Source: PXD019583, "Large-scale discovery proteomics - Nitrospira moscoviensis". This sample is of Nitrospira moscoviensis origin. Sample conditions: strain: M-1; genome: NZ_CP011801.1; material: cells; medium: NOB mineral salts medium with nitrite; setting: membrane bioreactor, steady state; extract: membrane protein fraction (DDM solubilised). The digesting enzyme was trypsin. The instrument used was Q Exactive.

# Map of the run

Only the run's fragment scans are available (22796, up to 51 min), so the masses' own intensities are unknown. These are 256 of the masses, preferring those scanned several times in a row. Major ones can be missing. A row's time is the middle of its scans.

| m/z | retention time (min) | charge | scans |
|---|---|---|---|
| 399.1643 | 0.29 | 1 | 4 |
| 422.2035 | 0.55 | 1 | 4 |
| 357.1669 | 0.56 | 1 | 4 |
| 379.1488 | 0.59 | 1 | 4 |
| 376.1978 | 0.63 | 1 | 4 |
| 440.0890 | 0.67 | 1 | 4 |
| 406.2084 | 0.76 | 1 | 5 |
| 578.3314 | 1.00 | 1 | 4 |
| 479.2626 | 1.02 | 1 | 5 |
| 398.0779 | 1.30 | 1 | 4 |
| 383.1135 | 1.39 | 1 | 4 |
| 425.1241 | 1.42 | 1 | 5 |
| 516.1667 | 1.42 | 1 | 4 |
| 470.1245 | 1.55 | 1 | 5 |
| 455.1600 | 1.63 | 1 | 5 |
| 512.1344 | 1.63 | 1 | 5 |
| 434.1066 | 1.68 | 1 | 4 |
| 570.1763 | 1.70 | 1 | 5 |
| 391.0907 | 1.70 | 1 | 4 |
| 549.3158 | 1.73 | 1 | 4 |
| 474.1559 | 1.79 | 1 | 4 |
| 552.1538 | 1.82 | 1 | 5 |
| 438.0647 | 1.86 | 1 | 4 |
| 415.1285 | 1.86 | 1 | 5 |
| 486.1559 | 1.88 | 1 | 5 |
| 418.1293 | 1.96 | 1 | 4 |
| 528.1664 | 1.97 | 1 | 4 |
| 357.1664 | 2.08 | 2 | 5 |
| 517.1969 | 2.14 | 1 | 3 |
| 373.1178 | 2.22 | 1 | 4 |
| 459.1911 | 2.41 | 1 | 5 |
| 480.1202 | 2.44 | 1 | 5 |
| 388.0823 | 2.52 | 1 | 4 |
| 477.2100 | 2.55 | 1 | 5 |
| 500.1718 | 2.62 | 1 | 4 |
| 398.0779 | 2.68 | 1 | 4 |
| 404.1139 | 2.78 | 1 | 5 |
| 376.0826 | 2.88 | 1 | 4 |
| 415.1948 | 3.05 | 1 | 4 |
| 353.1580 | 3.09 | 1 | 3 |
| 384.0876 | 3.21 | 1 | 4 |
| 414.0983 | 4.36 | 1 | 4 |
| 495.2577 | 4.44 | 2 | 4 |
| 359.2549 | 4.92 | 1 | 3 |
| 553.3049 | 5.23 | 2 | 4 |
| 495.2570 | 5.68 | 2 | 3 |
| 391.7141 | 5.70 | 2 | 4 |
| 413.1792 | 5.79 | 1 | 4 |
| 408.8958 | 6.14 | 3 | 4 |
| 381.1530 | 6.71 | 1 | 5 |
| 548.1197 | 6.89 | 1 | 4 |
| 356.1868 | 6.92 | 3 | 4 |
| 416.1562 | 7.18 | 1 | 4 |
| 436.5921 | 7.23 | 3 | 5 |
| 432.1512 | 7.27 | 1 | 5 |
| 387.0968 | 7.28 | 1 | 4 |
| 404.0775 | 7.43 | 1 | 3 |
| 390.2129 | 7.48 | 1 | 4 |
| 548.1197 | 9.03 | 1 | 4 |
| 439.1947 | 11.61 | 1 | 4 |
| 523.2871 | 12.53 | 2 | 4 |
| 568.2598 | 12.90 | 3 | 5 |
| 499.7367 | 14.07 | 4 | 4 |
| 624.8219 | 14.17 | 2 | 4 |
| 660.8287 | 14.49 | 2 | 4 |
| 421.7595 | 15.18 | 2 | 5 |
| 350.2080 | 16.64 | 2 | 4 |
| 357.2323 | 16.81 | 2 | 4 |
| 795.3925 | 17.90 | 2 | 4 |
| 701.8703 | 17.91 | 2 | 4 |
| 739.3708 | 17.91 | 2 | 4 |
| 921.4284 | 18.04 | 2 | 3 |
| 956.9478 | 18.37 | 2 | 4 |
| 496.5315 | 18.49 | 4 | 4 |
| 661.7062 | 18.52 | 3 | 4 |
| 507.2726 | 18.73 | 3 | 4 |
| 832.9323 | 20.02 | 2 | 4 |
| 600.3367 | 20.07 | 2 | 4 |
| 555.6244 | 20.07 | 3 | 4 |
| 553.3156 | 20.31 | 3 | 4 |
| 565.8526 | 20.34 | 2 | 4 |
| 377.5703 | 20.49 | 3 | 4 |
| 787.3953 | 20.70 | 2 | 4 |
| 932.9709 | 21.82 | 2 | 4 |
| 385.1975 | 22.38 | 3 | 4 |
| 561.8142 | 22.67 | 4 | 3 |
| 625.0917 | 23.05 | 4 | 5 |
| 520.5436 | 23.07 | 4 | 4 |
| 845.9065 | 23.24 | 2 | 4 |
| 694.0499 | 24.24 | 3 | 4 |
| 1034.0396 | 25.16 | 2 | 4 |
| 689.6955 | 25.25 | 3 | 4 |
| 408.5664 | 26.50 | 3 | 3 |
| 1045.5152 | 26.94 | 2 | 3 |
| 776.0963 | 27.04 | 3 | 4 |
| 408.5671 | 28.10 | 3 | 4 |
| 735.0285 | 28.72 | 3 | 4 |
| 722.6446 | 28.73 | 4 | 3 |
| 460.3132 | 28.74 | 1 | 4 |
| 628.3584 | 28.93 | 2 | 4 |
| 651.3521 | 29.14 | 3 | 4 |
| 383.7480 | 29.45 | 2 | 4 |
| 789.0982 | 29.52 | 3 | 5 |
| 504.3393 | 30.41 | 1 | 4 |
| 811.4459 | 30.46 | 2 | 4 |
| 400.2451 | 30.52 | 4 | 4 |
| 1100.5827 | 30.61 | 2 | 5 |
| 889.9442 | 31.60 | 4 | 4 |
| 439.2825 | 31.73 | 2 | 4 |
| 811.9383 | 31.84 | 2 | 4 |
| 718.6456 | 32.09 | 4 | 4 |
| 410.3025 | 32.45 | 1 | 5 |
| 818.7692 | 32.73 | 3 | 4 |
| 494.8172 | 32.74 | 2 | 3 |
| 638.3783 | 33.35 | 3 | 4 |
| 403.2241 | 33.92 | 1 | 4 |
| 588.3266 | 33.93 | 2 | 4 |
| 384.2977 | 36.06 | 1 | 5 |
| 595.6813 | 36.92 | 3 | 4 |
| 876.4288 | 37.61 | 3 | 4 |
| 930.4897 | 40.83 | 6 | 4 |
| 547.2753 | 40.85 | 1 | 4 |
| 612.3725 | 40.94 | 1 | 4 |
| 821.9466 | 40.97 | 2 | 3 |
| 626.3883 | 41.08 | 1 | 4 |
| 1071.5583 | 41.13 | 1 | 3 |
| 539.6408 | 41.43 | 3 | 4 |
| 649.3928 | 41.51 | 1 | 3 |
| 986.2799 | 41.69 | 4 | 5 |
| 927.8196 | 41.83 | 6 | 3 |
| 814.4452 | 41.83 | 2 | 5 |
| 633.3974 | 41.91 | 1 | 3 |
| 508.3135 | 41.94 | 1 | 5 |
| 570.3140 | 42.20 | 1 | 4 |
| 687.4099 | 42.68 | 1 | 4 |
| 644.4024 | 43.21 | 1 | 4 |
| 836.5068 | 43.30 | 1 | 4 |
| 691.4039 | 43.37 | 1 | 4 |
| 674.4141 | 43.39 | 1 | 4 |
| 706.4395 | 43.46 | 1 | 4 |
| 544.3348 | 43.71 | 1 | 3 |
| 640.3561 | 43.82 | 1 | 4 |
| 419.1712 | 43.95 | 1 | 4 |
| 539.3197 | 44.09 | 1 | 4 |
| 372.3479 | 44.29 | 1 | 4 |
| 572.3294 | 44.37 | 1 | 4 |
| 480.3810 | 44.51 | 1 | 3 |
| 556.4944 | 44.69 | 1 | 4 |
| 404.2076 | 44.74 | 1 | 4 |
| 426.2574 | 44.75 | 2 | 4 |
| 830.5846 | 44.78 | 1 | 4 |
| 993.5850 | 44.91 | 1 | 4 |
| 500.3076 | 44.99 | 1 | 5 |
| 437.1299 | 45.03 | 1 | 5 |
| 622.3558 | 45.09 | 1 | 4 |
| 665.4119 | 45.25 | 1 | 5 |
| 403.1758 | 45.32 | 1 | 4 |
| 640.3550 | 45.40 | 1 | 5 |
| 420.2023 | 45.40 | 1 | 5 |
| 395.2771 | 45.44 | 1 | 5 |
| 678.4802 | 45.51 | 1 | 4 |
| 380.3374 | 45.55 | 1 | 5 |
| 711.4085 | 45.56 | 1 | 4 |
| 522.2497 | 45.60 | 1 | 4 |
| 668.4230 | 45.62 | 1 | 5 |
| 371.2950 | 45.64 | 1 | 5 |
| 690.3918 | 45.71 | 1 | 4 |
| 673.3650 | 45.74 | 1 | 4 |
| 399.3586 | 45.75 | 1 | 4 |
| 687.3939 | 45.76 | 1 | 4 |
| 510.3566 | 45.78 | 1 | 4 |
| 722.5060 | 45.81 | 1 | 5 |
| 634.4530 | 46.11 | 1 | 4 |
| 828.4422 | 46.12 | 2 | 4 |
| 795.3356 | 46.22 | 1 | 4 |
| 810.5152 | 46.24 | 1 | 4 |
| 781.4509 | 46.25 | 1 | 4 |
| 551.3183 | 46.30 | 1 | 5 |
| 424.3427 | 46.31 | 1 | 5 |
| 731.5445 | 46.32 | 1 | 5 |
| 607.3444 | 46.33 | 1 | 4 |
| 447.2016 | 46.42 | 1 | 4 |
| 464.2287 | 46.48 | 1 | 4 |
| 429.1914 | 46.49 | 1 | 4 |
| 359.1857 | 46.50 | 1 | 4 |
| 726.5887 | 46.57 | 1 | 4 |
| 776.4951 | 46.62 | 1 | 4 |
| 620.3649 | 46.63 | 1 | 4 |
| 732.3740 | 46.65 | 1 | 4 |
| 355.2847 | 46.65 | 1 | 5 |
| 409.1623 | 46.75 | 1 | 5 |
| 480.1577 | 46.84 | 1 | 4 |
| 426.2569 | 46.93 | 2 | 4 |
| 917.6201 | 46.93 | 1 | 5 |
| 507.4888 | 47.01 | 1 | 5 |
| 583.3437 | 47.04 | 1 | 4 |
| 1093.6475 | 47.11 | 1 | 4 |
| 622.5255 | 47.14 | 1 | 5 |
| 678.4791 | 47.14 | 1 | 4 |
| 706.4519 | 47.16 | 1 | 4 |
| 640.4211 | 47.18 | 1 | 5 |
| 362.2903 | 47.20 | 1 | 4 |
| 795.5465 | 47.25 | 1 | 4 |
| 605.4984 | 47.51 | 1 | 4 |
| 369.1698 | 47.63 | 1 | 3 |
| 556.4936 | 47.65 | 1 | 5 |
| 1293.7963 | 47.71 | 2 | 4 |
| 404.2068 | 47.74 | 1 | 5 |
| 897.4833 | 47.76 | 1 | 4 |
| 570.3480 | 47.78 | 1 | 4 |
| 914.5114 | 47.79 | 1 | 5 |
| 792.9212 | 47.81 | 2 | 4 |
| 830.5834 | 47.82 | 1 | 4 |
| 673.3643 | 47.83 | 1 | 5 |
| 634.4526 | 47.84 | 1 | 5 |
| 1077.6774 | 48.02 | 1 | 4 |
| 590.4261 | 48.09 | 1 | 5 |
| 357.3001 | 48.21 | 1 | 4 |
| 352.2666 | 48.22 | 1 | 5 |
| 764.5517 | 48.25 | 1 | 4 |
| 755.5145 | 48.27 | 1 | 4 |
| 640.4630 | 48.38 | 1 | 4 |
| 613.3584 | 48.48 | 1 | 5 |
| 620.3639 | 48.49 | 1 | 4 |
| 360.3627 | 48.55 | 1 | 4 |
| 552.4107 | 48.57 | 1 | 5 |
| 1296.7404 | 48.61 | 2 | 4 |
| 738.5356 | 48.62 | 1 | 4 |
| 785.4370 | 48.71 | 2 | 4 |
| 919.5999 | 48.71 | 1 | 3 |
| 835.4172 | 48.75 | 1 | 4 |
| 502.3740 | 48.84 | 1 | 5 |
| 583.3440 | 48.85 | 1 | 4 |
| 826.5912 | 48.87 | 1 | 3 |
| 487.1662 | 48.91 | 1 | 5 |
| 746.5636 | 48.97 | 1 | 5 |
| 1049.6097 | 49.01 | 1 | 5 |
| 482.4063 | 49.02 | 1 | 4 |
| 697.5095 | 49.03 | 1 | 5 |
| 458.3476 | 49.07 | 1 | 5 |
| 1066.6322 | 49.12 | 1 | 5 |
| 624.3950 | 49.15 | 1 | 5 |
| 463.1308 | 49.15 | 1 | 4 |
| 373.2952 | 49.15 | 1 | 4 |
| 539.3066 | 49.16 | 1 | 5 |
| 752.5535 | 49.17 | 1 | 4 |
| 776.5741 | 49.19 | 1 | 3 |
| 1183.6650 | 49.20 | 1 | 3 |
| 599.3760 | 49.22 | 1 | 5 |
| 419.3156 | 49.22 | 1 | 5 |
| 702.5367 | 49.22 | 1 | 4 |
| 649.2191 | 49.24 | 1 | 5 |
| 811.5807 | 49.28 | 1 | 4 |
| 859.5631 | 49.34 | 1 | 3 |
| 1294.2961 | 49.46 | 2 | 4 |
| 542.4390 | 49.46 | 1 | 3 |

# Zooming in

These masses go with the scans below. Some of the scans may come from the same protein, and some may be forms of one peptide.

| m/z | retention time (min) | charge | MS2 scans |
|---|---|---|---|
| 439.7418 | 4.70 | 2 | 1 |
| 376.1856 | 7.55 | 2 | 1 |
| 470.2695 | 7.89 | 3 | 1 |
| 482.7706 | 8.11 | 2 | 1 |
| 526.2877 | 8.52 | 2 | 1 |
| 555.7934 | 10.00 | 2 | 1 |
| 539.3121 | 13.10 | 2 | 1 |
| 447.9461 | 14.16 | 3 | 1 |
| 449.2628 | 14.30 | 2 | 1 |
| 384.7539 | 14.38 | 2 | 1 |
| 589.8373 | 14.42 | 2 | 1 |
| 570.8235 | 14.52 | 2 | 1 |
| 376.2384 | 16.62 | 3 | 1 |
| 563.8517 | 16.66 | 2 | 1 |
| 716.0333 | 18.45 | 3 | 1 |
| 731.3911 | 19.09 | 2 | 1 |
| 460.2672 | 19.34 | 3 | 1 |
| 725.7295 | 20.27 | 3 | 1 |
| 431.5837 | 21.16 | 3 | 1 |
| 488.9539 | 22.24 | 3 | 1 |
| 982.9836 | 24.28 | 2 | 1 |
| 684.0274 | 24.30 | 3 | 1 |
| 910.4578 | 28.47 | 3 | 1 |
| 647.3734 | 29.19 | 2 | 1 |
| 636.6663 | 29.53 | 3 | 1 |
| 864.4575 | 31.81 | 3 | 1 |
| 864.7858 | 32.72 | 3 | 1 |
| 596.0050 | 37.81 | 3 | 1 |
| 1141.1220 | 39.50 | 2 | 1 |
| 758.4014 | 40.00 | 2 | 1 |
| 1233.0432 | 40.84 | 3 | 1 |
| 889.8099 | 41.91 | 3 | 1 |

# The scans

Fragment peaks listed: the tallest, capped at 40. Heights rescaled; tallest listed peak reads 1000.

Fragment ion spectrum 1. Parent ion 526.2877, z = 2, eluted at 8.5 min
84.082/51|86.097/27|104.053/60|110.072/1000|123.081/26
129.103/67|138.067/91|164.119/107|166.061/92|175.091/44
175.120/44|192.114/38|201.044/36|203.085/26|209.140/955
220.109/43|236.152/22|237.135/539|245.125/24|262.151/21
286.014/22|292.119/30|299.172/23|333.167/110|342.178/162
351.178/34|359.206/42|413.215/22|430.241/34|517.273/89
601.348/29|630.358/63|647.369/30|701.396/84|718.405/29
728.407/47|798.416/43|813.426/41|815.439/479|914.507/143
Identified fragments: 262.151 (y2); 359.206 (y3); 430.241 (y4); 517.273 (y5); 630.358 (y6); 701.396 (y7); 815.439 (y8); 914.507 (y9); 237.135 (b2); 351.178 (b3); 245.125 (y2-NH3); 342.178 (y3-NH3); 413.215 (y4-NH3); 798.416 (y8-NH3); 333.167 (b3-H2O); 209.140 (a2); 299.172 (int NAL); 86.097 (immonium L/I); 110.072 (immonium H)
Match: HVNALSAPRS
Confidence in the match: firm
Protein: Small ribosomal subunit protein bS20 (rpsT, A0A0K2GK23)

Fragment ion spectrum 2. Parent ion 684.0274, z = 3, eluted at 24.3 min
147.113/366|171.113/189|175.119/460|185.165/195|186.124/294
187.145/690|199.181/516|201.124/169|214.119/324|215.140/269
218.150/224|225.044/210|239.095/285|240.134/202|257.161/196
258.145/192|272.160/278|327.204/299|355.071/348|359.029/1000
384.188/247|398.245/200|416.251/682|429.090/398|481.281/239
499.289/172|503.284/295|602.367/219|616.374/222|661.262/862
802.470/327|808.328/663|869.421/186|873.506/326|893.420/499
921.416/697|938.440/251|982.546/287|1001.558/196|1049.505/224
Identified fragments: 147.113 (y1); 218.150 (y2); 416.251 (y4); 503.284 (y5); 616.374 (y6); 802.470 (y8); 873.506 (y9); 1001.558 (y10); 661.262 (b5); 808.328 (b6); 921.416 (b7); 1049.505 (b8); 201.124 (y2-NH3); 398.245 (y4-H2O); 893.420 (a7); 240.134 (int ASV-H2O); 258.145 (int ASV)
Match: RMEEDFIKQASVLSPTAK
Confidence in the match: firm
Protein: Putative Outer membrane chaperone Skp (Modular protein) (NITMOv2_3539, A0A0K2GG71)

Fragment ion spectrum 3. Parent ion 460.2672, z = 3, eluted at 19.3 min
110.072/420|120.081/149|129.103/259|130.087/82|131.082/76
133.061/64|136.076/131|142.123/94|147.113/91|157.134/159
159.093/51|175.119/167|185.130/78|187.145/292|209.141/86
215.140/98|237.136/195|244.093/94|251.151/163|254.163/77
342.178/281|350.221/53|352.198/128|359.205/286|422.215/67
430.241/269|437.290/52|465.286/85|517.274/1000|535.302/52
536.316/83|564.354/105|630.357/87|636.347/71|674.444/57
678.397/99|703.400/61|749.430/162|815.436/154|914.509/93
Against scan 1, the neutral mass is about 327.22 Da heavier. The peaks in common include scan 1's y3, y4, y5, y6, y8 and y9. Shifted by that mass: that scan's b2 to 564.354 (b5 here), b3 to 678.397 (b6 here).
Identified fragments: 359.205 (y3); 430.241 (y4); 517.274 (y5); 630.357 (y6); 815.436 (y8); 914.509 (y9); 215.140 (b2); 465.286 (b4); 564.354 (b5); 678.397 (b6); 749.430 (b7); 342.178 (y3-NH3); 187.145 (a2); 437.290 (a4); 157.134 (int AL-CO); 185.130 (int AL); 209.141 (int HV-CO); 237.136 (int HV); 251.151 (int LH); 254.163 (int PR); 350.221 (int LHV); 352.198 (int TLH); 422.215 (int HVNA); 110.072 (immonium H)
Match: LTLHVNALSAPRS
Confidence in the match: firm
Protein: Small ribosomal subunit protein bS20 (rpsT, A0A0K2GK23)

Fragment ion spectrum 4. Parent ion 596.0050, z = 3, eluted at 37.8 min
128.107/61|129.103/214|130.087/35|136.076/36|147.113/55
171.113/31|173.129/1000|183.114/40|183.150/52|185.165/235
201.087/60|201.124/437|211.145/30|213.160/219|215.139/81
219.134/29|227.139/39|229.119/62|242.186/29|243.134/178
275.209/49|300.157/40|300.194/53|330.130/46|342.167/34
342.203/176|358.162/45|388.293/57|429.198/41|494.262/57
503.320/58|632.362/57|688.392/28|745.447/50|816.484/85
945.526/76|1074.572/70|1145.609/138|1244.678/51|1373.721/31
Identified fragments: 147.113 (y1); 275.209 (y2); 388.293 (y3); 503.320 (y4); 632.362 (y5); 745.447 (y6); 816.484 (y7); 945.526 (y8); 1074.572 (y9); 1145.609 (y10); 1244.678 (y11); 1373.721 (y12); 201.124 (b2); 300.194 (b3); 129.103 (y1-H2O); 130.087 (y1-NH3); 183.114 (b2-H2O); 173.129 (a2); 171.113 (int VA); 185.165 (int VL-CO); 201.087 (int AE); 213.160 (int VL); 215.139 (int LE-CO); 229.119 (int EV); 242.186 (int LK); 243.134 (int LE); 300.157 (int EVA); 330.130 (int AEE); 342.203 (int VLE); 358.162 (int LED); 429.198 (int EVAE)
Match: TVVLEVAEEALEDLKK
Confidence in the match: good
Protein: HEAT repeat domain-containing protein (NITMOv2_4495, A0A0K2GJ17)

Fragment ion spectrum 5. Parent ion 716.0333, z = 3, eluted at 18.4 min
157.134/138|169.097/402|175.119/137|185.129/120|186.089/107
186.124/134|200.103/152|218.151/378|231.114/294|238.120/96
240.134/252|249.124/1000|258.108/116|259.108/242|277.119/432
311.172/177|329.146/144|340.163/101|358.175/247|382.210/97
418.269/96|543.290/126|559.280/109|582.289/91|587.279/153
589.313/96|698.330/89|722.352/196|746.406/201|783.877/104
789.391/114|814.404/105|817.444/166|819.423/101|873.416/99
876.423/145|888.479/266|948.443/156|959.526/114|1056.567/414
Identified fragments: 218.151 (y2); 418.269 (y4); 746.406 (y7); 817.444 (y8); 888.479 (y9); 959.526 (y10); 1056.567 (y11); 277.119 (b2); 259.108 (b2-H2O); 358.175 (b3-H2O); 873.416 (b9-H2O); 249.124 (a2); 169.097 (int PA); 186.124 (int GK); 200.103 (int AQ); 240.134 (int PAA); 258.108 (int QE); 311.172 (int PAAA); 329.146 (int AQE); 382.210 (int PAAAA)
Match: EFVGDGKSAAQPAAAAQETVKA
Confidence in the match: good
Protein: Large ribosomal subunit protein bL19 (rplS, A0A0K2GG95)

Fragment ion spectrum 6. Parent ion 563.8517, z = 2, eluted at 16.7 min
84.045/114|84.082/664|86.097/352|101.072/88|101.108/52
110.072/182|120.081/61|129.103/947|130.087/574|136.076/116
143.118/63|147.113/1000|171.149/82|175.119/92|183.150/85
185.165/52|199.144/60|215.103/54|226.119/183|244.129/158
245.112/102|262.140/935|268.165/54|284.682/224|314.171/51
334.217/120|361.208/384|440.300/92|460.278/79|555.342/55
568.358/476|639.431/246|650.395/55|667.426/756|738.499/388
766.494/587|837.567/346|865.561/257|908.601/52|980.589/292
Identified fragments: 147.113 (y1); 262.140 (y2); 361.208 (y3); 460.278 (y4); 440.300 (b4); 568.358 (b5); 284.682 (b5++); 667.426 (b6); 334.217 (b6++); 766.494 (b7); 865.561 (b8); 980.589 (b9); 129.103 (y1-H2O); 130.087 (y1-NH3); 244.129 (y2-H2O); 245.112 (y2-NH3); 650.395 (b6-NH3); 639.431 (a6); 738.499 (a7); 837.567 (a8); 555.342 (parent-NH3++); 171.149 (int VV-CO); 199.144 (int VV); 215.103 (int VD); 314.171 (int VVD); 84.045 (immonium Q-NH3); 84.082 (immonium K-NH3); 86.097 (immonium L/I); 101.072 (immonium Q); 101.108 (immonium K)
Match: RLGLQVVVDK
Confidence in the match: firm
Protein: Putative Outer membrane chaperone Skp (Modular protein) (NITMOv2_3539, A0A0K2GG71)

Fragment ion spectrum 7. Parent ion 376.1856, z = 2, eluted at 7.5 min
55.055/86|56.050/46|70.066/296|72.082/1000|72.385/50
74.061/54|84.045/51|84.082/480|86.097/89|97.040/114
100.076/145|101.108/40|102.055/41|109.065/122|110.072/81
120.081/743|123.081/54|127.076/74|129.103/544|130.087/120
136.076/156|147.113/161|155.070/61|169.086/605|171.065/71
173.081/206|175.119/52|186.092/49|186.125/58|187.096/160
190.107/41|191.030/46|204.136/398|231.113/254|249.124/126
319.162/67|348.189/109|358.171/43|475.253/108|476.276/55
Identified fragments: 147.113 (y1); 204.136 (y2); 319.162 (y3); 475.253 (y5); 129.103 (y1-H2O); 130.087 (y1-NH3); 186.125 (y2-H2O); 358.171 (b3-H2O); 102.055 (a1); 249.124 (a2); 348.189 (a3); 72.082 (immonium V); 84.045 (immonium E-H2O); 84.082 (immonium K-NH3); 101.108 (immonium K); 120.081 (immonium F)
Match: EFVGDGK
Confidence in the match: fair
Protein: Large ribosomal subunit protein bL19 (rplS, A0A0K2GG95), if the peptide is right

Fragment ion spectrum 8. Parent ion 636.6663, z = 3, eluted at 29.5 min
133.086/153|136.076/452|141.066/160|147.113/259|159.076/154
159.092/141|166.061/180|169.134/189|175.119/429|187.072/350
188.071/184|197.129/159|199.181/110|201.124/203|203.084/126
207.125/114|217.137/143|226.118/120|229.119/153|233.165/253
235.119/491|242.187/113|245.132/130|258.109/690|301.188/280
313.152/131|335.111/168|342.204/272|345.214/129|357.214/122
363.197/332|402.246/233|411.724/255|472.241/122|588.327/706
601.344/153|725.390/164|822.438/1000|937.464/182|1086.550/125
Identified fragments: 175.119 (y1); 402.246 (y3); 588.327 (y4); 725.390 (y5); 363.197 (y5++); 822.438 (y6); 411.724 (y6++); 937.464 (y7); 187.072 (b2); 258.109 (b3); 1086.550 (b10); 159.076 (a2); 201.124 (int LD-CO); 203.084 (int AM); 207.125 (int PH-CO); 217.137 (int ML-CO); 229.119 (int LD); 235.119 (int PH); 242.187 (int LK); 245.132 (int ML); 342.204 (int LLD); 357.214 (int DLK); 472.241 (int DLKD); 159.092 (immonium W)
Match: ADAMLLDLKDPHWLNR
Confidence in the match: firm
Protein: HEAT repeat domain-containing protein (NITMOv2_4495, A0A0K2GJ17)

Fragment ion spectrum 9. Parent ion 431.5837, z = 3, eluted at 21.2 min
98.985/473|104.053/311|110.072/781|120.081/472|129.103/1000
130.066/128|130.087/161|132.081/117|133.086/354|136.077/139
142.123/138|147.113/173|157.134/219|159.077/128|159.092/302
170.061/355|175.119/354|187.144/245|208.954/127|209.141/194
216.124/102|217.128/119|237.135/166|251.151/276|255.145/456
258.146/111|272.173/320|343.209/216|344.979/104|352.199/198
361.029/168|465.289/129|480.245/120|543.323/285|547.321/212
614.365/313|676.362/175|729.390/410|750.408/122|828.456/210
Relative to scan 3, this peptide measures about 86.05 Da lighter. Shared peaks include that scan's b4. Shifted by that mass: scan 3's y8 to 729.390 (y7 here), y9 to 828.456 (y8 here).
Identified fragments: 175.119 (y1); 272.173 (y2); 343.209 (y3); 543.323 (y5); 614.365 (y6); 729.390 (y7); 828.456 (y8); 465.289 (b4); 750.408 (b7); 255.145 (y2-NH3); 187.144 (a2); 352.199 (int TLH); 110.072 (immonium H)
Match: LTLHVN(deam)ALSAPR
Confidence in the match: firm
Protein: Small ribosomal subunit protein bS20 (rpsT, A0A0K2GK23)

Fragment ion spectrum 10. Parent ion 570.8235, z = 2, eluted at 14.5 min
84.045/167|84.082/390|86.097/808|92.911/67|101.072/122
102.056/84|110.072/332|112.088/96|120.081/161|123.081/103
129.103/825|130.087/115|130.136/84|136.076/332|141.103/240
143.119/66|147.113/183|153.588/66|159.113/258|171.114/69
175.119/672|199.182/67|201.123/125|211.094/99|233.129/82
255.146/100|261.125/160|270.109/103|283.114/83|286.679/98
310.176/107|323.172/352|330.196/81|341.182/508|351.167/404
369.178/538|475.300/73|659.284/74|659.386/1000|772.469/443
Identified fragments: 175.119 (y1); 475.300 (y4); 286.679 (y5++); 659.386 (y6); 330.196 (y6++); 772.469 (y7); 270.109 (b3); 369.178 (b4); 351.167 (b4-H2O); 84.045 (a1); 341.182 (a4); 201.123 (int LS); 84.082 (immonium K-NH3); 86.097 (immonium L/I); 101.072 (immonium Q); 112.088 (immonium R-NH3)
Match: (pyro)-QASVLSPTAKR
Confidence in the match: firm
Protein: Putative Outer membrane chaperone Skp (Modular protein) (NITMOv2_3539, A0A0K2GG71)

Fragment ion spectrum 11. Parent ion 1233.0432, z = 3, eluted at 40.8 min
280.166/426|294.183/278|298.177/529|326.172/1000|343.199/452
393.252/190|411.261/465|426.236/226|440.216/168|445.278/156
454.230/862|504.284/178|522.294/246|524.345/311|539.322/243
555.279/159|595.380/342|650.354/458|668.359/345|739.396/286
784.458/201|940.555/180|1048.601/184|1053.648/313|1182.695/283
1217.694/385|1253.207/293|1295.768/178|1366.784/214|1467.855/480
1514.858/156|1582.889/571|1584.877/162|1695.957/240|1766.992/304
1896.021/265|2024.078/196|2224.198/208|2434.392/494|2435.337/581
Identified fragments: 445.278 (y4); 784.458 (y7); 940.555 (y8); 1053.648 (y9); 1182.695 (y10); 1295.768 (y11); 1366.784 (y12); 1467.855 (y13); 1582.889 (y14); 1695.957 (y15); 1766.992 (y16); 1896.021 (y17); 2024.078 (y18); 2224.198 (y20); 2434.392 (y22); 1217.694 (y22++); 1253.207 (y23++); 1514.858 (y28++); 668.359 (b6); 294.183 (b3-H2O); 522.294 (b5-H2O); 650.354 (b6-H2O); 280.166 (int PVT-H2O); 298.177 (int PVT); 326.172 (int PID); 411.261 (int PVTL); 426.236 (int QPVT); 440.216 (int DQPV); 454.230 (int PIDQ); 524.345 (int PVTLL); 539.322 (int PISLQ); 595.380 (int PVTLLA)
Match: LTPIDQPVTLLAPISLQEAIDTAIELRPEIVQAK with an M+1 precursor
Confidence in the match: firm
Protein: Putative Outer membrane efflux protein (NITMOv2_3577, A0A0K2GGL0)

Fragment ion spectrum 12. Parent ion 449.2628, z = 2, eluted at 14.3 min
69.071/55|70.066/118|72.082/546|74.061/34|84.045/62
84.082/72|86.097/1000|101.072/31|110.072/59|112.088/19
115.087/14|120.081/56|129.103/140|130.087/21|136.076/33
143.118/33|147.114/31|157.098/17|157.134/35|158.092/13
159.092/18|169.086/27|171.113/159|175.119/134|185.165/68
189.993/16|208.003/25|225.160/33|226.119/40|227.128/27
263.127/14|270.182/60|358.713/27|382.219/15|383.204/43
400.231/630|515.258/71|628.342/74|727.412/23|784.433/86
Identified fragments: 175.119 (y1); 400.231 (y3); 515.258 (y4); 628.342 (y5); 727.412 (y6); 784.433 (y7); 171.113 (b2); 270.182 (b3); 158.092 (y1-NH3); 382.219 (y3-H2O); 383.204 (y3-NH3); 143.118 (a2); 129.103 (int GV-CO); 157.098 (int GV); 226.119 (int PQ); 70.066 (immonium P); 72.082 (immonium V); 84.045 (immonium Q-NH3); 86.097 (immonium L/I); 101.072 (immonium Q); 112.088 (immonium R-NH3)
Match: IGVIDPQR
Confidence in the match: firm
Protein: Putative Outer membrane chaperone Skp (Modular protein) (NITMOv2_3539, A0A0K2GG71)

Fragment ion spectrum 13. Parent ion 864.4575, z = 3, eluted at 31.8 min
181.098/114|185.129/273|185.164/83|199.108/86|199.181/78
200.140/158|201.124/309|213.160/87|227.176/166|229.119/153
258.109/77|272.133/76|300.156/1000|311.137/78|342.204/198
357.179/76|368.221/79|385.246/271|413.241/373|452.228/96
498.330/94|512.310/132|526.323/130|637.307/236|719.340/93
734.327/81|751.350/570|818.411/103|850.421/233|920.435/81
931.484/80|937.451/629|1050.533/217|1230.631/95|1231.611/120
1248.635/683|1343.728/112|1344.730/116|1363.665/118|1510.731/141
Identified fragments: 452.228 (y3); 637.307 (y5); 751.350 (y6); 850.421 (y7); 937.451 (y8); 1050.533 (y9); 1248.635 (y11); 1363.665 (y12); 1510.731 (y13); 185.129 (b2); 300.156 (b3); 413.241 (b4); 526.323 (b5); 1343.728 (b12); 272.133 (y2-NH3); 734.327 (y6-NH3); 1230.631 (y11-H2O); 1231.611 (y11-NH3); 385.246 (a4); 498.330 (a5); 181.098 (int PT-H2O); 185.164 (int LV-CO); 199.108 (int PT); 199.181 (int IL-CO); 200.140 (int AK); 201.124 (int LS); 213.160 (int LV); 227.176 (int IL); 229.119 (int DI); 258.109 (int EQ); 342.204 (int DIL); 357.179 (int VEQ); 1344.730 (b12 iso1)
Match: LADILVEQAKFDPTLSVNGQYNR
Confidence in the match: firm
Protein: Putative Outer membrane efflux protein (NITMOv2_3577, A0A0K2GGL0)

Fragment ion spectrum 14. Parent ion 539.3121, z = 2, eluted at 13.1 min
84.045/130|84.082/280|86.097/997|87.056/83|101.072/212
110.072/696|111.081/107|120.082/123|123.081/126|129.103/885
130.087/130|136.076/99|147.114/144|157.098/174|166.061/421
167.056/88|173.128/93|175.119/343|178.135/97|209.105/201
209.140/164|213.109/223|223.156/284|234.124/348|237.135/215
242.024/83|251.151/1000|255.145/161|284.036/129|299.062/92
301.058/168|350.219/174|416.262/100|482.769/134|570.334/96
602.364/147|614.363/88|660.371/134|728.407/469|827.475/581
Identified fragments: 175.119 (y1); 614.363 (y6); 728.407 (y7); 827.475 (y8); 482.769 (y9++); 251.151 (b2); 350.219 (b3); 255.145 (y2-NH3); 223.156 (a2); 209.140 (int HV-CO); 237.135 (int HV); 86.097 (immonium L/I); 87.056 (immonium N); 110.072 (immonium H)
Match: LHVNALSAPR
Confidence in the match: firm
Protein: Small ribosomal subunit protein bS20 (rpsT, A0A0K2GK23)

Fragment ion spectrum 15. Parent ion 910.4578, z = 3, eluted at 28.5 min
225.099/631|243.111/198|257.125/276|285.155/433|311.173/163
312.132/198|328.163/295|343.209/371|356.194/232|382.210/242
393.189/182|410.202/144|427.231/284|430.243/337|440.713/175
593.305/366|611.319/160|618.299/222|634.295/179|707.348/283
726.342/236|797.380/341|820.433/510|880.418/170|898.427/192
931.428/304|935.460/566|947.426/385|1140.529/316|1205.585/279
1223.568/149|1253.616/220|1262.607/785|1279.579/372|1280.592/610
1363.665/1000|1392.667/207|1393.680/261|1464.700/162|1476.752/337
Identified fragments: 343.209 (y3); 430.243 (y4); 593.305 (y5); 707.348 (y6); 820.433 (y7); 935.460 (y8); 1205.585 (y11); 1262.607 (y12); 1363.665 (y13); 1476.752 (y14); 225.099 (b2); 312.132 (b3); 611.319 (b6); 726.342 (b7); 797.380 (b8); 898.427 (b9); 1140.529 (b11); 1253.616 (b12); 393.189 (b4-H2O); 880.418 (b9-H2O); 440.713 (b9-H2O++); 618.299 (b12-H2O++); 243.111 (int QN); 328.163 (int GGNV); 356.194 (int QNL)
Match: SHSVTVDATQNLITGGNVDLNYSPAR
Confidence in the match: firm
Protein: Putative Outer membrane efflux protein (NITMOv2_3577, A0A0K2GGL0)

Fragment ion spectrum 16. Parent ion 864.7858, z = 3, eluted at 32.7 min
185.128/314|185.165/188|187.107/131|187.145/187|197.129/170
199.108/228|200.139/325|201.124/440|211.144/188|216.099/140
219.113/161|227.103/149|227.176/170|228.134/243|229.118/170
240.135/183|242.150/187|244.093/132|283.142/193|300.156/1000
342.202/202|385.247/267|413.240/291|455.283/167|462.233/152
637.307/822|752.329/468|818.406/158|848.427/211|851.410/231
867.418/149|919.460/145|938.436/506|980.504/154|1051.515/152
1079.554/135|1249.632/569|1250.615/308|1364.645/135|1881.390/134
Relative to scan 13, this peptide measures about 0.98 Da heavier. Shared peaks include that scan's b2, b3, b4 and y5. Shifted by that mass: that scan's y6 to 752.329, y7 to 851.410, y8 to 938.436, y9 to 1051.515, y11 to 1249.632.
Identified fragments: 637.307 (y5); 752.329 (y6); 851.410 (y7); 938.436 (y8); 1051.515 (y9); 1249.632 (y11); 1364.645 (y12); 185.128 (b2); 300.156 (b3); 413.240 (b4); 385.247 (a4); 187.107 (int SV); 199.108 (int PT); 200.139 (int AK); 201.124 (int LS); 227.176 (int IL); 229.118 (int DI); 342.202 (int DIL); 462.233 (int AKFD)
Match: LADILVEQAKFDPTLSVN(deam)GQYNR
Confidence in the match: good
Protein: Putative Outer membrane efflux protein (NITMOv2_3577, A0A0K2GGL0)

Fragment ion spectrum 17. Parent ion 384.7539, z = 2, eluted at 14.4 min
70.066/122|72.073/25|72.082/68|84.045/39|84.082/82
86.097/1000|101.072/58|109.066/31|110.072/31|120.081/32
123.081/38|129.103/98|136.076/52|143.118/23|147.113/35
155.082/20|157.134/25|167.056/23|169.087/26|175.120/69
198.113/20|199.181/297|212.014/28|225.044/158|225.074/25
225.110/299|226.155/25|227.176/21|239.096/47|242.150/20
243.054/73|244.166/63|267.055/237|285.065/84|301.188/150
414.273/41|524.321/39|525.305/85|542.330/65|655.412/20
Identified fragments: 147.113 (y1); 244.166 (y2); 301.188 (y3); 414.273 (y4); 542.330 (y5); 655.412 (y6); 227.176 (b2); 129.103 (y1-H2O); 226.155 (y2-H2O); 525.305 (y5-NH3); 199.181 (a2); 155.082 (int GP); 242.150 (int IQ); 70.066 (immonium P); 84.045 (immonium Q-NH3); 84.082 (immonium K-NH3); 86.097 (immonium L/I); 101.072 (immonium Q)
Match: LIQIGPK
Confidence in the match: firm
Protein: HEAT repeat domain-containing protein (NITMOv2_4495, A0A0K2GJ17)

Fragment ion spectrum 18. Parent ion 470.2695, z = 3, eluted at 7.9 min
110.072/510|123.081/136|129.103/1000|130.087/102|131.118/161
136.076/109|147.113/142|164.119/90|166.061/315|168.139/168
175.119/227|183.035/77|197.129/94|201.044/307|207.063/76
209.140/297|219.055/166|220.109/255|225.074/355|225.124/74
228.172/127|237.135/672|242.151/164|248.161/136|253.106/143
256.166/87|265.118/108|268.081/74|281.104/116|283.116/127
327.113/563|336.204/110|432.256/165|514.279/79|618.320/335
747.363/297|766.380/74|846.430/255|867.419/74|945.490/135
Identified fragments: 175.119 (y1); 432.256 (y3); 618.320 (y5); 747.363 (y6); 846.430 (y7); 945.490 (y8); 237.135 (b2); 336.204 (b3); 209.140 (a2); 110.072 (immonium H)
Match: VHVKVVEGEKER
Confidence in the match: firm
Protein: Large ribosomal subunit protein bL19 (rplS, A0A0K2GG95)

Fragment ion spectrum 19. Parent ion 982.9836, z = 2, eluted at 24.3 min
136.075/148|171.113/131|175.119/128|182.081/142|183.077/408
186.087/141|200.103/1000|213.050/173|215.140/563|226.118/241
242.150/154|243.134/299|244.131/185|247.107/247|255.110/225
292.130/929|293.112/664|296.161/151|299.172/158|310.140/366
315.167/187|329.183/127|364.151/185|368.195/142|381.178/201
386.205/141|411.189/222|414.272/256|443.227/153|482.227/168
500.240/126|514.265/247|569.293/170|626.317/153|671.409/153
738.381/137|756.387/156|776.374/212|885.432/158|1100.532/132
Identified fragments: 182.081 (y1); 310.140 (y2); 381.178 (y3); 243.134 (b2); 500.240 (b5); 756.387 (b7); 885.432 (b8); 1100.532 (b11); 292.130 (y2-H2O); 293.112 (y2-NH3); 364.151 (y3-NH3); 296.161 (b3-H2O); 411.189 (b4-H2O); 482.227 (b5-H2O); 738.381 (b7-H2O); 215.140 (a2); 226.118 (int GSV-H2O); 244.131 (int GSV); 299.172 (int LQG); 315.167 (int DAK); 329.183 (int SLQ); 368.195 (int KQE-H2O); 386.205 (int KQE); 443.227 (int DAKQ); 136.075 (immonium Y)
Match: ELADAKQEGASLQGSVAQY
Confidence in the match: good
Protein: Uncharacterized protein (NITMOv2_2039, A0A0K2GBX7)

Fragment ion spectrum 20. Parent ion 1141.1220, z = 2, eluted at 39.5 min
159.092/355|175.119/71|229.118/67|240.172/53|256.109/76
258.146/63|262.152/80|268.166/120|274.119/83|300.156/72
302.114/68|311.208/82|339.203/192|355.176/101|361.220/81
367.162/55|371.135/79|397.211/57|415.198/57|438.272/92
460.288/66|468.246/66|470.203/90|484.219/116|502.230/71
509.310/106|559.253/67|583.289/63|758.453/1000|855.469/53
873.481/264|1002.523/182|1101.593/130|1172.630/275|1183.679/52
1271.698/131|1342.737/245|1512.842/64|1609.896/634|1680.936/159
Identified fragments: no assignments
Match: unassigned

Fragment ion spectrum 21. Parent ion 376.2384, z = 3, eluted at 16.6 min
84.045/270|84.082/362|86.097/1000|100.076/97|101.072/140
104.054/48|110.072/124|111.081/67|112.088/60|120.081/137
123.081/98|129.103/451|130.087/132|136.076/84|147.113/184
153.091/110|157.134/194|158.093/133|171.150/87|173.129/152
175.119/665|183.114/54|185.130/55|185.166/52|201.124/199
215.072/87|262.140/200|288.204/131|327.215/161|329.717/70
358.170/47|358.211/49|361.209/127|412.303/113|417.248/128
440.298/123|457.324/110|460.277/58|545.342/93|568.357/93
Same neutral mass as scan 6, in a different charge state and at about the same time. Shared peaks include that scan's b4, b5, y1, y2, y3 and y4.
Identified fragments: 147.113 (y1); 262.140 (y2); 361.209 (y3); 460.277 (y4); 327.215 (b3); 440.298 (b4); 568.357 (b5); 129.103 (y1-H2O); 130.087 (y1-NH3); 412.303 (a4); 84.045 (immonium Q-NH3); 84.082 (immonium K-NH3); 86.097 (immonium L/I); 101.072 (immonium Q); 112.088 (immonium R-NH3)
Match: RLGLQVVVDK
Confidence in the match: firm
Protein: Putative Outer membrane chaperone Skp (Modular protein) (NITMOv2_3539, A0A0K2GG71)

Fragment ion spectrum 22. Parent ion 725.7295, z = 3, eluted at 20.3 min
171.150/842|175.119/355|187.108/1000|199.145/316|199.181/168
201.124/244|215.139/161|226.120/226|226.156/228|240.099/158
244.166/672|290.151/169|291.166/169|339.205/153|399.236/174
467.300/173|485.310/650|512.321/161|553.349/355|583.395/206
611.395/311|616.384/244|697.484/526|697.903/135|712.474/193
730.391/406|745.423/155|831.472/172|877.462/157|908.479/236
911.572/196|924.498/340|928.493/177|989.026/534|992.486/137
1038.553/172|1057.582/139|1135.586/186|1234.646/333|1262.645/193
Identified fragments: 175.119 (y1); 616.384 (y6); 745.423 (y7); 908.479 (y8); 831.472 (y14++); 924.498 (y16++); 989.026 (y17++); 1038.553 (y18++); 199.145 (b2); 171.150 (a2); 399.236 (int ERI)
Match: VVEGEKERIQVYEGTVIAR
Confidence in the match: good
Protein: Large ribosomal subunit protein bL19 (rplS, A0A0K2GG95)

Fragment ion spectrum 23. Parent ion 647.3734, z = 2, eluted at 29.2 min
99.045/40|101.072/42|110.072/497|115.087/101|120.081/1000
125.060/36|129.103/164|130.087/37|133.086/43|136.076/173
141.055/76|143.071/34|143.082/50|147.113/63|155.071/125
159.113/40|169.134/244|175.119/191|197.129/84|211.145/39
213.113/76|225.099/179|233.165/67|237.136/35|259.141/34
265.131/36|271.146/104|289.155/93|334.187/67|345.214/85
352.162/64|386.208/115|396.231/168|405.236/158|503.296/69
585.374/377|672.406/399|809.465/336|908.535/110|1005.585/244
Identified fragments: 175.119 (y1); 585.374 (y5); 672.406 (y6); 809.465 (y7); 405.236 (y7++); 908.535 (y8); 1005.585 (y9); 503.296 (y9++); 289.155 (b2); 386.208 (b3); 259.141 (y2-NH3); 396.231 (y7-H2O++); 271.146 (b2-H2O); 169.134 (int PV-CO); 197.129 (int PV); 211.145 (int PI); 225.099 (int HS); 237.136 (int VH); 334.187 (int PVH); 110.072 (immonium H); 120.081 (immonium F)
Match: (fo)-IFPVHSPIVTR
Confidence in the match: good
Protein: Large ribosomal subunit protein bL19 (rplS, A0A0K2GG95)

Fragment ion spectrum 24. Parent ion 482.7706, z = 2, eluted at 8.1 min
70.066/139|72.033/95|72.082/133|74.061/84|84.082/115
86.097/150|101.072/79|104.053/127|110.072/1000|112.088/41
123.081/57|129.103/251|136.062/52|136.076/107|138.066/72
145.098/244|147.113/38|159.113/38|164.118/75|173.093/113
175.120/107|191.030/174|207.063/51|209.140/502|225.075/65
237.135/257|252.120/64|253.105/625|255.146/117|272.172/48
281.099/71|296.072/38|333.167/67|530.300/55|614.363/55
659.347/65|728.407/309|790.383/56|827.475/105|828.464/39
Against scan 1, the neutral mass is about 87.03 Da lighter. Shared peaks include scan 1's b2. Shifted by that mass: that scan's y2 to 175.120 (y1 here), y3 to 272.172 (y2 here), y7 to 614.363 (y6 here), y8 to 728.407 (y7 here), y9 to 827.475 (y8 here).
Identified fragments: 175.120 (y1); 272.172 (y2); 614.363 (y6); 728.407 (y7); 827.475 (y8); 237.135 (b2); 255.146 (y2-NH3); 333.167 (b3-H2O); 209.140 (a2); 70.066 (immonium P); 72.082 (immonium V); 86.097 (immonium L/I); 110.072 (immonium H); 112.088 (immonium R-NH3)
Match: HVNALSAPR
Confidence in the match: firm
Protein: Small ribosomal subunit protein bS20 (rpsT, A0A0K2GK23)

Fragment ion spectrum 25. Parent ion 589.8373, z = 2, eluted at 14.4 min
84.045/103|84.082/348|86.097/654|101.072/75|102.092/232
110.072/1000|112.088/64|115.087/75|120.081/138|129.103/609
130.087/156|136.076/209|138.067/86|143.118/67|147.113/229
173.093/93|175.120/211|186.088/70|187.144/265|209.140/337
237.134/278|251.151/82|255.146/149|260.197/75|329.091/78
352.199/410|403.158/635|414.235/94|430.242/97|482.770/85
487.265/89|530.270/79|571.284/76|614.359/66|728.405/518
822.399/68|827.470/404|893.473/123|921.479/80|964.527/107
Against scan 14, the neutral mass is about 101.05 Da heavier. Recurring here: that scan's y1, y6, y7, y8 and y9++. Shifted by that mass: scan 14's b2 to 352.199 (b3 here).
Identified fragments: 175.120 (y1); 430.242 (y4); 614.359 (y6); 728.405 (y7); 827.470 (y8); 414.235 (y8++); 964.527 (y9); 482.770 (y9++); 352.199 (b3); 255.146 (y2-NH3); 187.144 (a2); 186.088 (int NA); 209.140 (int HV-CO); 237.134 (int HV); 251.151 (int LH); 86.097 (immonium L/I); 110.072 (immonium H); 112.088 (immonium R-NH3)
Match: TLHVNALSAPR
Confidence in the match: firm
Protein: Small ribosomal subunit protein bS20 (rpsT, A0A0K2GK23)

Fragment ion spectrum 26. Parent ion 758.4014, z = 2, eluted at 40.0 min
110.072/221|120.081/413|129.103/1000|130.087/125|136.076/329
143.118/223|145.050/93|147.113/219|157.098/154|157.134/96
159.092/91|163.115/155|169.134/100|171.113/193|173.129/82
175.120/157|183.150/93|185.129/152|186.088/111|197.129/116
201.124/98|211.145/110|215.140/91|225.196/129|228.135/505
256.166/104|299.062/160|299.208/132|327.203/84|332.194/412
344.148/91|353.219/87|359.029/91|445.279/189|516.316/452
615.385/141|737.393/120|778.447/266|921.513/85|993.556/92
Identified fragments: no assignments
Match: not identified

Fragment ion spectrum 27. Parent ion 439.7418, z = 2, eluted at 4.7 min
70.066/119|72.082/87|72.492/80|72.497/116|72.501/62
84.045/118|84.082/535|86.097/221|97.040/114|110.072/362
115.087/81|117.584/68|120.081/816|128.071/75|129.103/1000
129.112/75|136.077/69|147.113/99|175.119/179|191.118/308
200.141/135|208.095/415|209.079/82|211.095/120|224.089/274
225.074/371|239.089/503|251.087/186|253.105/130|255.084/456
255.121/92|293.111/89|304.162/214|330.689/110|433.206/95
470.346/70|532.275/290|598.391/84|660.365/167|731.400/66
Identified fragments: 175.119 (y1); 304.162 (y2); 433.206 (y3); 532.275 (y4); 660.365 (y5); 330.689 (y5++); 731.400 (y6); 191.118 (a2); 72.082 (immonium V); 84.045 (immonium E-H2O); 84.082 (immonium K-NH3); 120.081 (immonium F)
Match: FAKVEER
Confidence in the match: firm
Protein: Large ribosomal subunit protein bL19 (rplS, A0A0K2GG95)

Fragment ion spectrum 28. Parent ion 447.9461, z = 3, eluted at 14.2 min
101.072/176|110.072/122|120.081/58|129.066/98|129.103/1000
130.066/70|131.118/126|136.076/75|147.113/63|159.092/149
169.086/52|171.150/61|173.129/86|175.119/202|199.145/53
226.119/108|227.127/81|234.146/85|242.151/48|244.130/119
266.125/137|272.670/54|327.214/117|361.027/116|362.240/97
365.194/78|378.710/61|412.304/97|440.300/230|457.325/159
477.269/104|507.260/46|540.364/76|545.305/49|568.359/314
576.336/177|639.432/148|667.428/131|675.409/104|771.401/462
Compared with scan 21, this peptide measures about 215.12 Da heavier. Shared peaks include scan 21's b3, b4, b5 and y1. Shifted by that mass: that scan's y2 to 477.269 (y4 here), y3 to 576.336 (y5 here), y4 to 675.409 (y6 here).
Identified fragments: 147.113 (y1); 234.146 (y2); 362.240 (y3); 477.269 (y4); 576.336 (y5); 675.409 (y6); 327.214 (b3); 440.300 (b4); 568.359 (b5); 667.428 (b6); 129.103 (y1-H2O); 412.304 (a4); 540.364 (a5); 639.432 (a6); 101.072 (immonium Q)
Match: RLGLQVVVDKSK
Confidence in the match: firm
Protein: Putative Outer membrane chaperone Skp (Modular protein) (NITMOv2_3539, A0A0K2GG71)

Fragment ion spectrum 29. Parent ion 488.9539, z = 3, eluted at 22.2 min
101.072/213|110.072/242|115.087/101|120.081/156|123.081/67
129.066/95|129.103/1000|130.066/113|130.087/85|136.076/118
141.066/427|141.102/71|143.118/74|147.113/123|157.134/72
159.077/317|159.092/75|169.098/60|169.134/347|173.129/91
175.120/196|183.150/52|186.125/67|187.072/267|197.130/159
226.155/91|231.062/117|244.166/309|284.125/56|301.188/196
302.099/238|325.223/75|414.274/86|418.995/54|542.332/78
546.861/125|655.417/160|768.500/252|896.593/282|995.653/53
Relative to scan 17, the neutral mass is about 696.35 Da heavier. Shared peaks include that scan's y1, y2, y3, y4, y5 and y6.
Identified fragments: 147.113 (y1); 244.166 (y2); 301.188 (y3); 414.274 (y4); 542.332 (y5); 655.417 (y6); 768.500 (y7); 896.593 (y8); 995.653 (y9); 546.861 (y10++); 187.072 (b2); 302.099 (b3); 129.103 (y1-H2O); 130.087 (y1-NH3); 226.155 (y2-H2O); 159.077 (a2); 284.125 (int DAP); 325.223 (int PVK); 101.072 (immonium Q)
Match: ADDAPVKLIQIGPK
Confidence in the match: firm
Protein: HEAT repeat domain-containing protein (NITMOv2_4495, A0A0K2GJ17)

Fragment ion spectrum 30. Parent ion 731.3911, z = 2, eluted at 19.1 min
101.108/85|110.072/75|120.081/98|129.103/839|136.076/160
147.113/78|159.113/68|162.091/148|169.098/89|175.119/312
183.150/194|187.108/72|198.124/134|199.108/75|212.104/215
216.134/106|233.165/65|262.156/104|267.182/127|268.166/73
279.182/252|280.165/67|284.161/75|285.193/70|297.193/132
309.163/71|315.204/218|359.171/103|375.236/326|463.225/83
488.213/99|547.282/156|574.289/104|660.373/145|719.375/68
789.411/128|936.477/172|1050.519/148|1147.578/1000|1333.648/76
Identified fragments: 175.119 (y1); 375.236 (y3); 547.282 (y5); 660.373 (y6); 789.411 (y7); 936.477 (y8); 1050.519 (y9); 1147.578 (y10); 574.289 (y10++); 216.134 (b2); 315.204 (b3); 198.124 (b2-H2O); 199.108 (b2-NH3); 297.193 (b3-H2O); 101.108 (a1); 159.113 (int SV-CO); 169.098 (int SV-H2O); 187.108 (int SV); 212.104 (int PN); 284.161 (int SVP); 359.171 (int PNF); 488.213 (int PNFE); 120.081 (immonium F)
Match: KSVPNFEIGDTVR
Confidence in the match: firm
Protein: Large ribosomal subunit protein bL19 (rplS, A0A0K2GG95)

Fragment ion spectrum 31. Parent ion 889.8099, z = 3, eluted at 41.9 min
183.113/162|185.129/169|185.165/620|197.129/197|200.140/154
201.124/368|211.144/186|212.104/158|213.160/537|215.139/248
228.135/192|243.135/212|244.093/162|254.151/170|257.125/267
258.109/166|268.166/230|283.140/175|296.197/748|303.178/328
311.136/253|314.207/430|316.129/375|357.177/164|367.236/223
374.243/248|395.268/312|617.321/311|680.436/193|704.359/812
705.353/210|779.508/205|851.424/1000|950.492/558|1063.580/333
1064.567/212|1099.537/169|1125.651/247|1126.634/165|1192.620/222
Identified fragments: 374.243 (y3); 617.321 (y5); 704.359 (y6); 851.424 (y7); 950.492 (y8); 1063.580 (y9); 1192.620 (y10); 213.160 (b2); 314.207 (b3); 1125.651 (b11); 243.135 (y4-H2O++); 296.197 (b3-H2O); 395.268 (b4-H2O); 680.436 (b7-H2O); 779.508 (b8-H2O); 185.165 (a2); 183.113 (int TV-H2O); 185.129 (int LA); 197.129 (int LT-H2O); 200.140 (int NL-CO); 201.124 (int TV); 215.139 (int LT); 228.135 (int NL); 244.093 (int NE); 258.109 (int EQ); 316.129 (int WE); 357.177 (int VEQ)
Match: VLTVLATVEQAYWELVFSNENLK with an M+1 precursor
Confidence in the match: good
Protein: Putative Outer membrane efflux protein (NITMOv2_3577, A0A0K2GGL0)

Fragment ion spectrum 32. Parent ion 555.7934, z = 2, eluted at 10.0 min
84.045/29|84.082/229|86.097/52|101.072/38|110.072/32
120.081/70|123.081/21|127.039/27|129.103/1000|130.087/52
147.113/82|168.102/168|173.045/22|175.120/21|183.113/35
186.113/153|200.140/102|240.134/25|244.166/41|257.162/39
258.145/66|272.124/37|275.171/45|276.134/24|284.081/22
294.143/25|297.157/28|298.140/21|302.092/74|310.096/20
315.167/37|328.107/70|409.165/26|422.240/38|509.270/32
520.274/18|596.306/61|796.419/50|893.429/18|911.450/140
Identified fragments: 147.113 (y1); 275.171 (y2); 422.240 (y3); 509.270 (y4); 596.306 (y5); 796.419 (y7); 911.450 (y8); 520.274 (y9++); 200.140 (b2); 315.167 (b3); 258.145 (b5++); 129.103 (y1-H2O); 130.087 (y1-NH3); 257.162 (y2-H2O); 893.429 (y8-H2O); 183.113 (b2-NH3); 297.157 (b3-H2O); 298.140 (b3-NH3); 84.045 (immonium Q-NH3); 84.082 (immonium K-NH3); 86.097 (immonium L/I); 101.072 (immonium Q); 120.081 (immonium F)
Match: AKDSLSSFQK
Confidence in the match: firm
Protein: Putative Outer membrane chaperone Skp (Modular protein) (NITMOv2_3539, A0A0K2GG71)

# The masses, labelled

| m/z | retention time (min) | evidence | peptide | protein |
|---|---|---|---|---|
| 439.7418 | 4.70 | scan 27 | FAKVEER | rplS |
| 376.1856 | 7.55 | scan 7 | EFVGDGK (uncertain) | rplS, if the peptide is right |
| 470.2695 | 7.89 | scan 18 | VHVKVVEGEKER | rplS |
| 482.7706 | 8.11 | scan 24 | HVNALSAPR | rpsT |
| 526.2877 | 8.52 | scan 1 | HVNALSAPRS | rpsT |
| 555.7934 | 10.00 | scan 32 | AKDSLSSFQK | Putative Outer membrane chaperone Skp (Modular protein) (A0A0K2GG71) |
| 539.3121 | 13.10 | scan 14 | LHVNALSAPR | rpsT |
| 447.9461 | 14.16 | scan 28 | RLGLQVVVDKSK | Putative Outer membrane chaperone Skp (Modular protein) (A0A0K2GG71) |
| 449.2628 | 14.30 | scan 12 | IGVIDPQR | Putative Outer membrane chaperone Skp (Modular protein) (A0A0K2GG71) |
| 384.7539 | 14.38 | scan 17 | LIQIGPK | HEAT repeat domain-containing protein (A0A0K2GJ17) |
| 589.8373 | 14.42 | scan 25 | TLHVNALSAPR | rpsT |
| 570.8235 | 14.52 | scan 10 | (pyro)-QASVLSPTAKR | Putative Outer membrane chaperone Skp (Modular protein) (A0A0K2GG71) |
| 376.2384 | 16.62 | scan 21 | RLGLQVVVDK | Putative Outer membrane chaperone Skp (Modular protein) (A0A0K2GG71) |
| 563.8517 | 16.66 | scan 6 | RLGLQVVVDK | Putative Outer membrane chaperone Skp (Modular protein) (A0A0K2GG71) |
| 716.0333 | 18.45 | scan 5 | EFVGDGKSAAQPAAAAQETVKA | rplS |
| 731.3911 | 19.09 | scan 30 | KSVPNFEIGDTVR | rplS |
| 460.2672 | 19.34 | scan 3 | LTLHVNALSAPRS | rpsT |
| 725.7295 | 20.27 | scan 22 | VVEGEKERIQVYEGTVIAR | rplS |
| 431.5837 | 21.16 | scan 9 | LTLHVN(deam)ALSAPR | rpsT |
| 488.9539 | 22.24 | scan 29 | ADDAPVKLIQIGPK | HEAT repeat domain-containing protein (A0A0K2GJ17) |
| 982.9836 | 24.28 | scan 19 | ELADAKQEGASLQGSVAQY | Uncharacterized protein (A0A0K2GBX7) |
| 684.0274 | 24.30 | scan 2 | RMEEDFIKQASVLSPTAK | Putative Outer membrane chaperone Skp (Modular protein) (A0A0K2GG71) |
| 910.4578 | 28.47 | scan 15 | SHSVTVDATQNLITGGNVDLNYSPAR | Putative Outer membrane efflux protein (A0A0K2GGL0) |
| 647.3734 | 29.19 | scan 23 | (fo)-IFPVHSPIVTR | rplS |
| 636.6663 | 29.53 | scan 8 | ADAMLLDLKDPHWLNR | HEAT repeat domain-containing protein (A0A0K2GJ17) |
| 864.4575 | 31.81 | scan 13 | LADILVEQAKFDPTLSVNGQYNR | Putative Outer membrane efflux protein (A0A0K2GGL0) |
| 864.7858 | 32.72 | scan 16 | LADILVEQAKFDPTLSVN(deam)GQYNR | Putative Outer membrane efflux protein (A0A0K2GGL0) |
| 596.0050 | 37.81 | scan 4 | TVVLEVAEEALEDLKK | HEAT repeat domain-containing protein (A0A0K2GJ17) |
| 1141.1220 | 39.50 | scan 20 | not assigned | - |
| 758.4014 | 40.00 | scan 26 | not assigned | - |
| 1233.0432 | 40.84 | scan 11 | LTPIDQPVTLLAPISLQEAIDTAIELRPEIVQAK with an M+1 precursor | Putative Outer membrane efflux protein (A0A0K2GGL0) |
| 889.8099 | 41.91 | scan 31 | VLTVLATVEQAYWELVFSNENLK with an M+1 precursor | Putative Outer membrane efflux protein (A0A0K2GGL0) |

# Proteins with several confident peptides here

- Scans 1, 3, 9, 14, 24 and 25: 6 peptides of Small ribosomal subunit protein bS20 (rpsT, A0A0K2GK23). These scans cover residues 80-92 of its 92 residues.
- Scans 2, 6, 10, 12, 21, 28 and 32: 6 peptides of Putative Outer membrane chaperone Skp (Modular protein) (NITMOv2_3539, A0A0K2GG71). These scans cover residues 91-98, 109-118, 133-151 and 200-211 of its 237 residues.
- Scans 4, 8, 17 and 29: 4 peptides of HEAT repeat domain-containing protein (NITMOv2_4495, A0A0K2GJ17). These scans cover residues 2-15, 51-66 and 101-116 of its 235 residues.
- Scans 5, 18, 22, 23, 27 and 30: 6 peptides of Large ribosomal subunit protein bL19 (rplS, A0A0K2GG95). These scans cover residues 14-49, 72-82 and 106-134 of its 134 residues. Scan 7 may belong here too.
- Scans 11, 13, 15, 16 and 31: 4 peptides of Putative Outer membrane efflux protein (NITMOv2_3577, A0A0K2GGL0). These scans cover residues 72-94, 121-146, 206-228 and 303-336 of its 520 residues.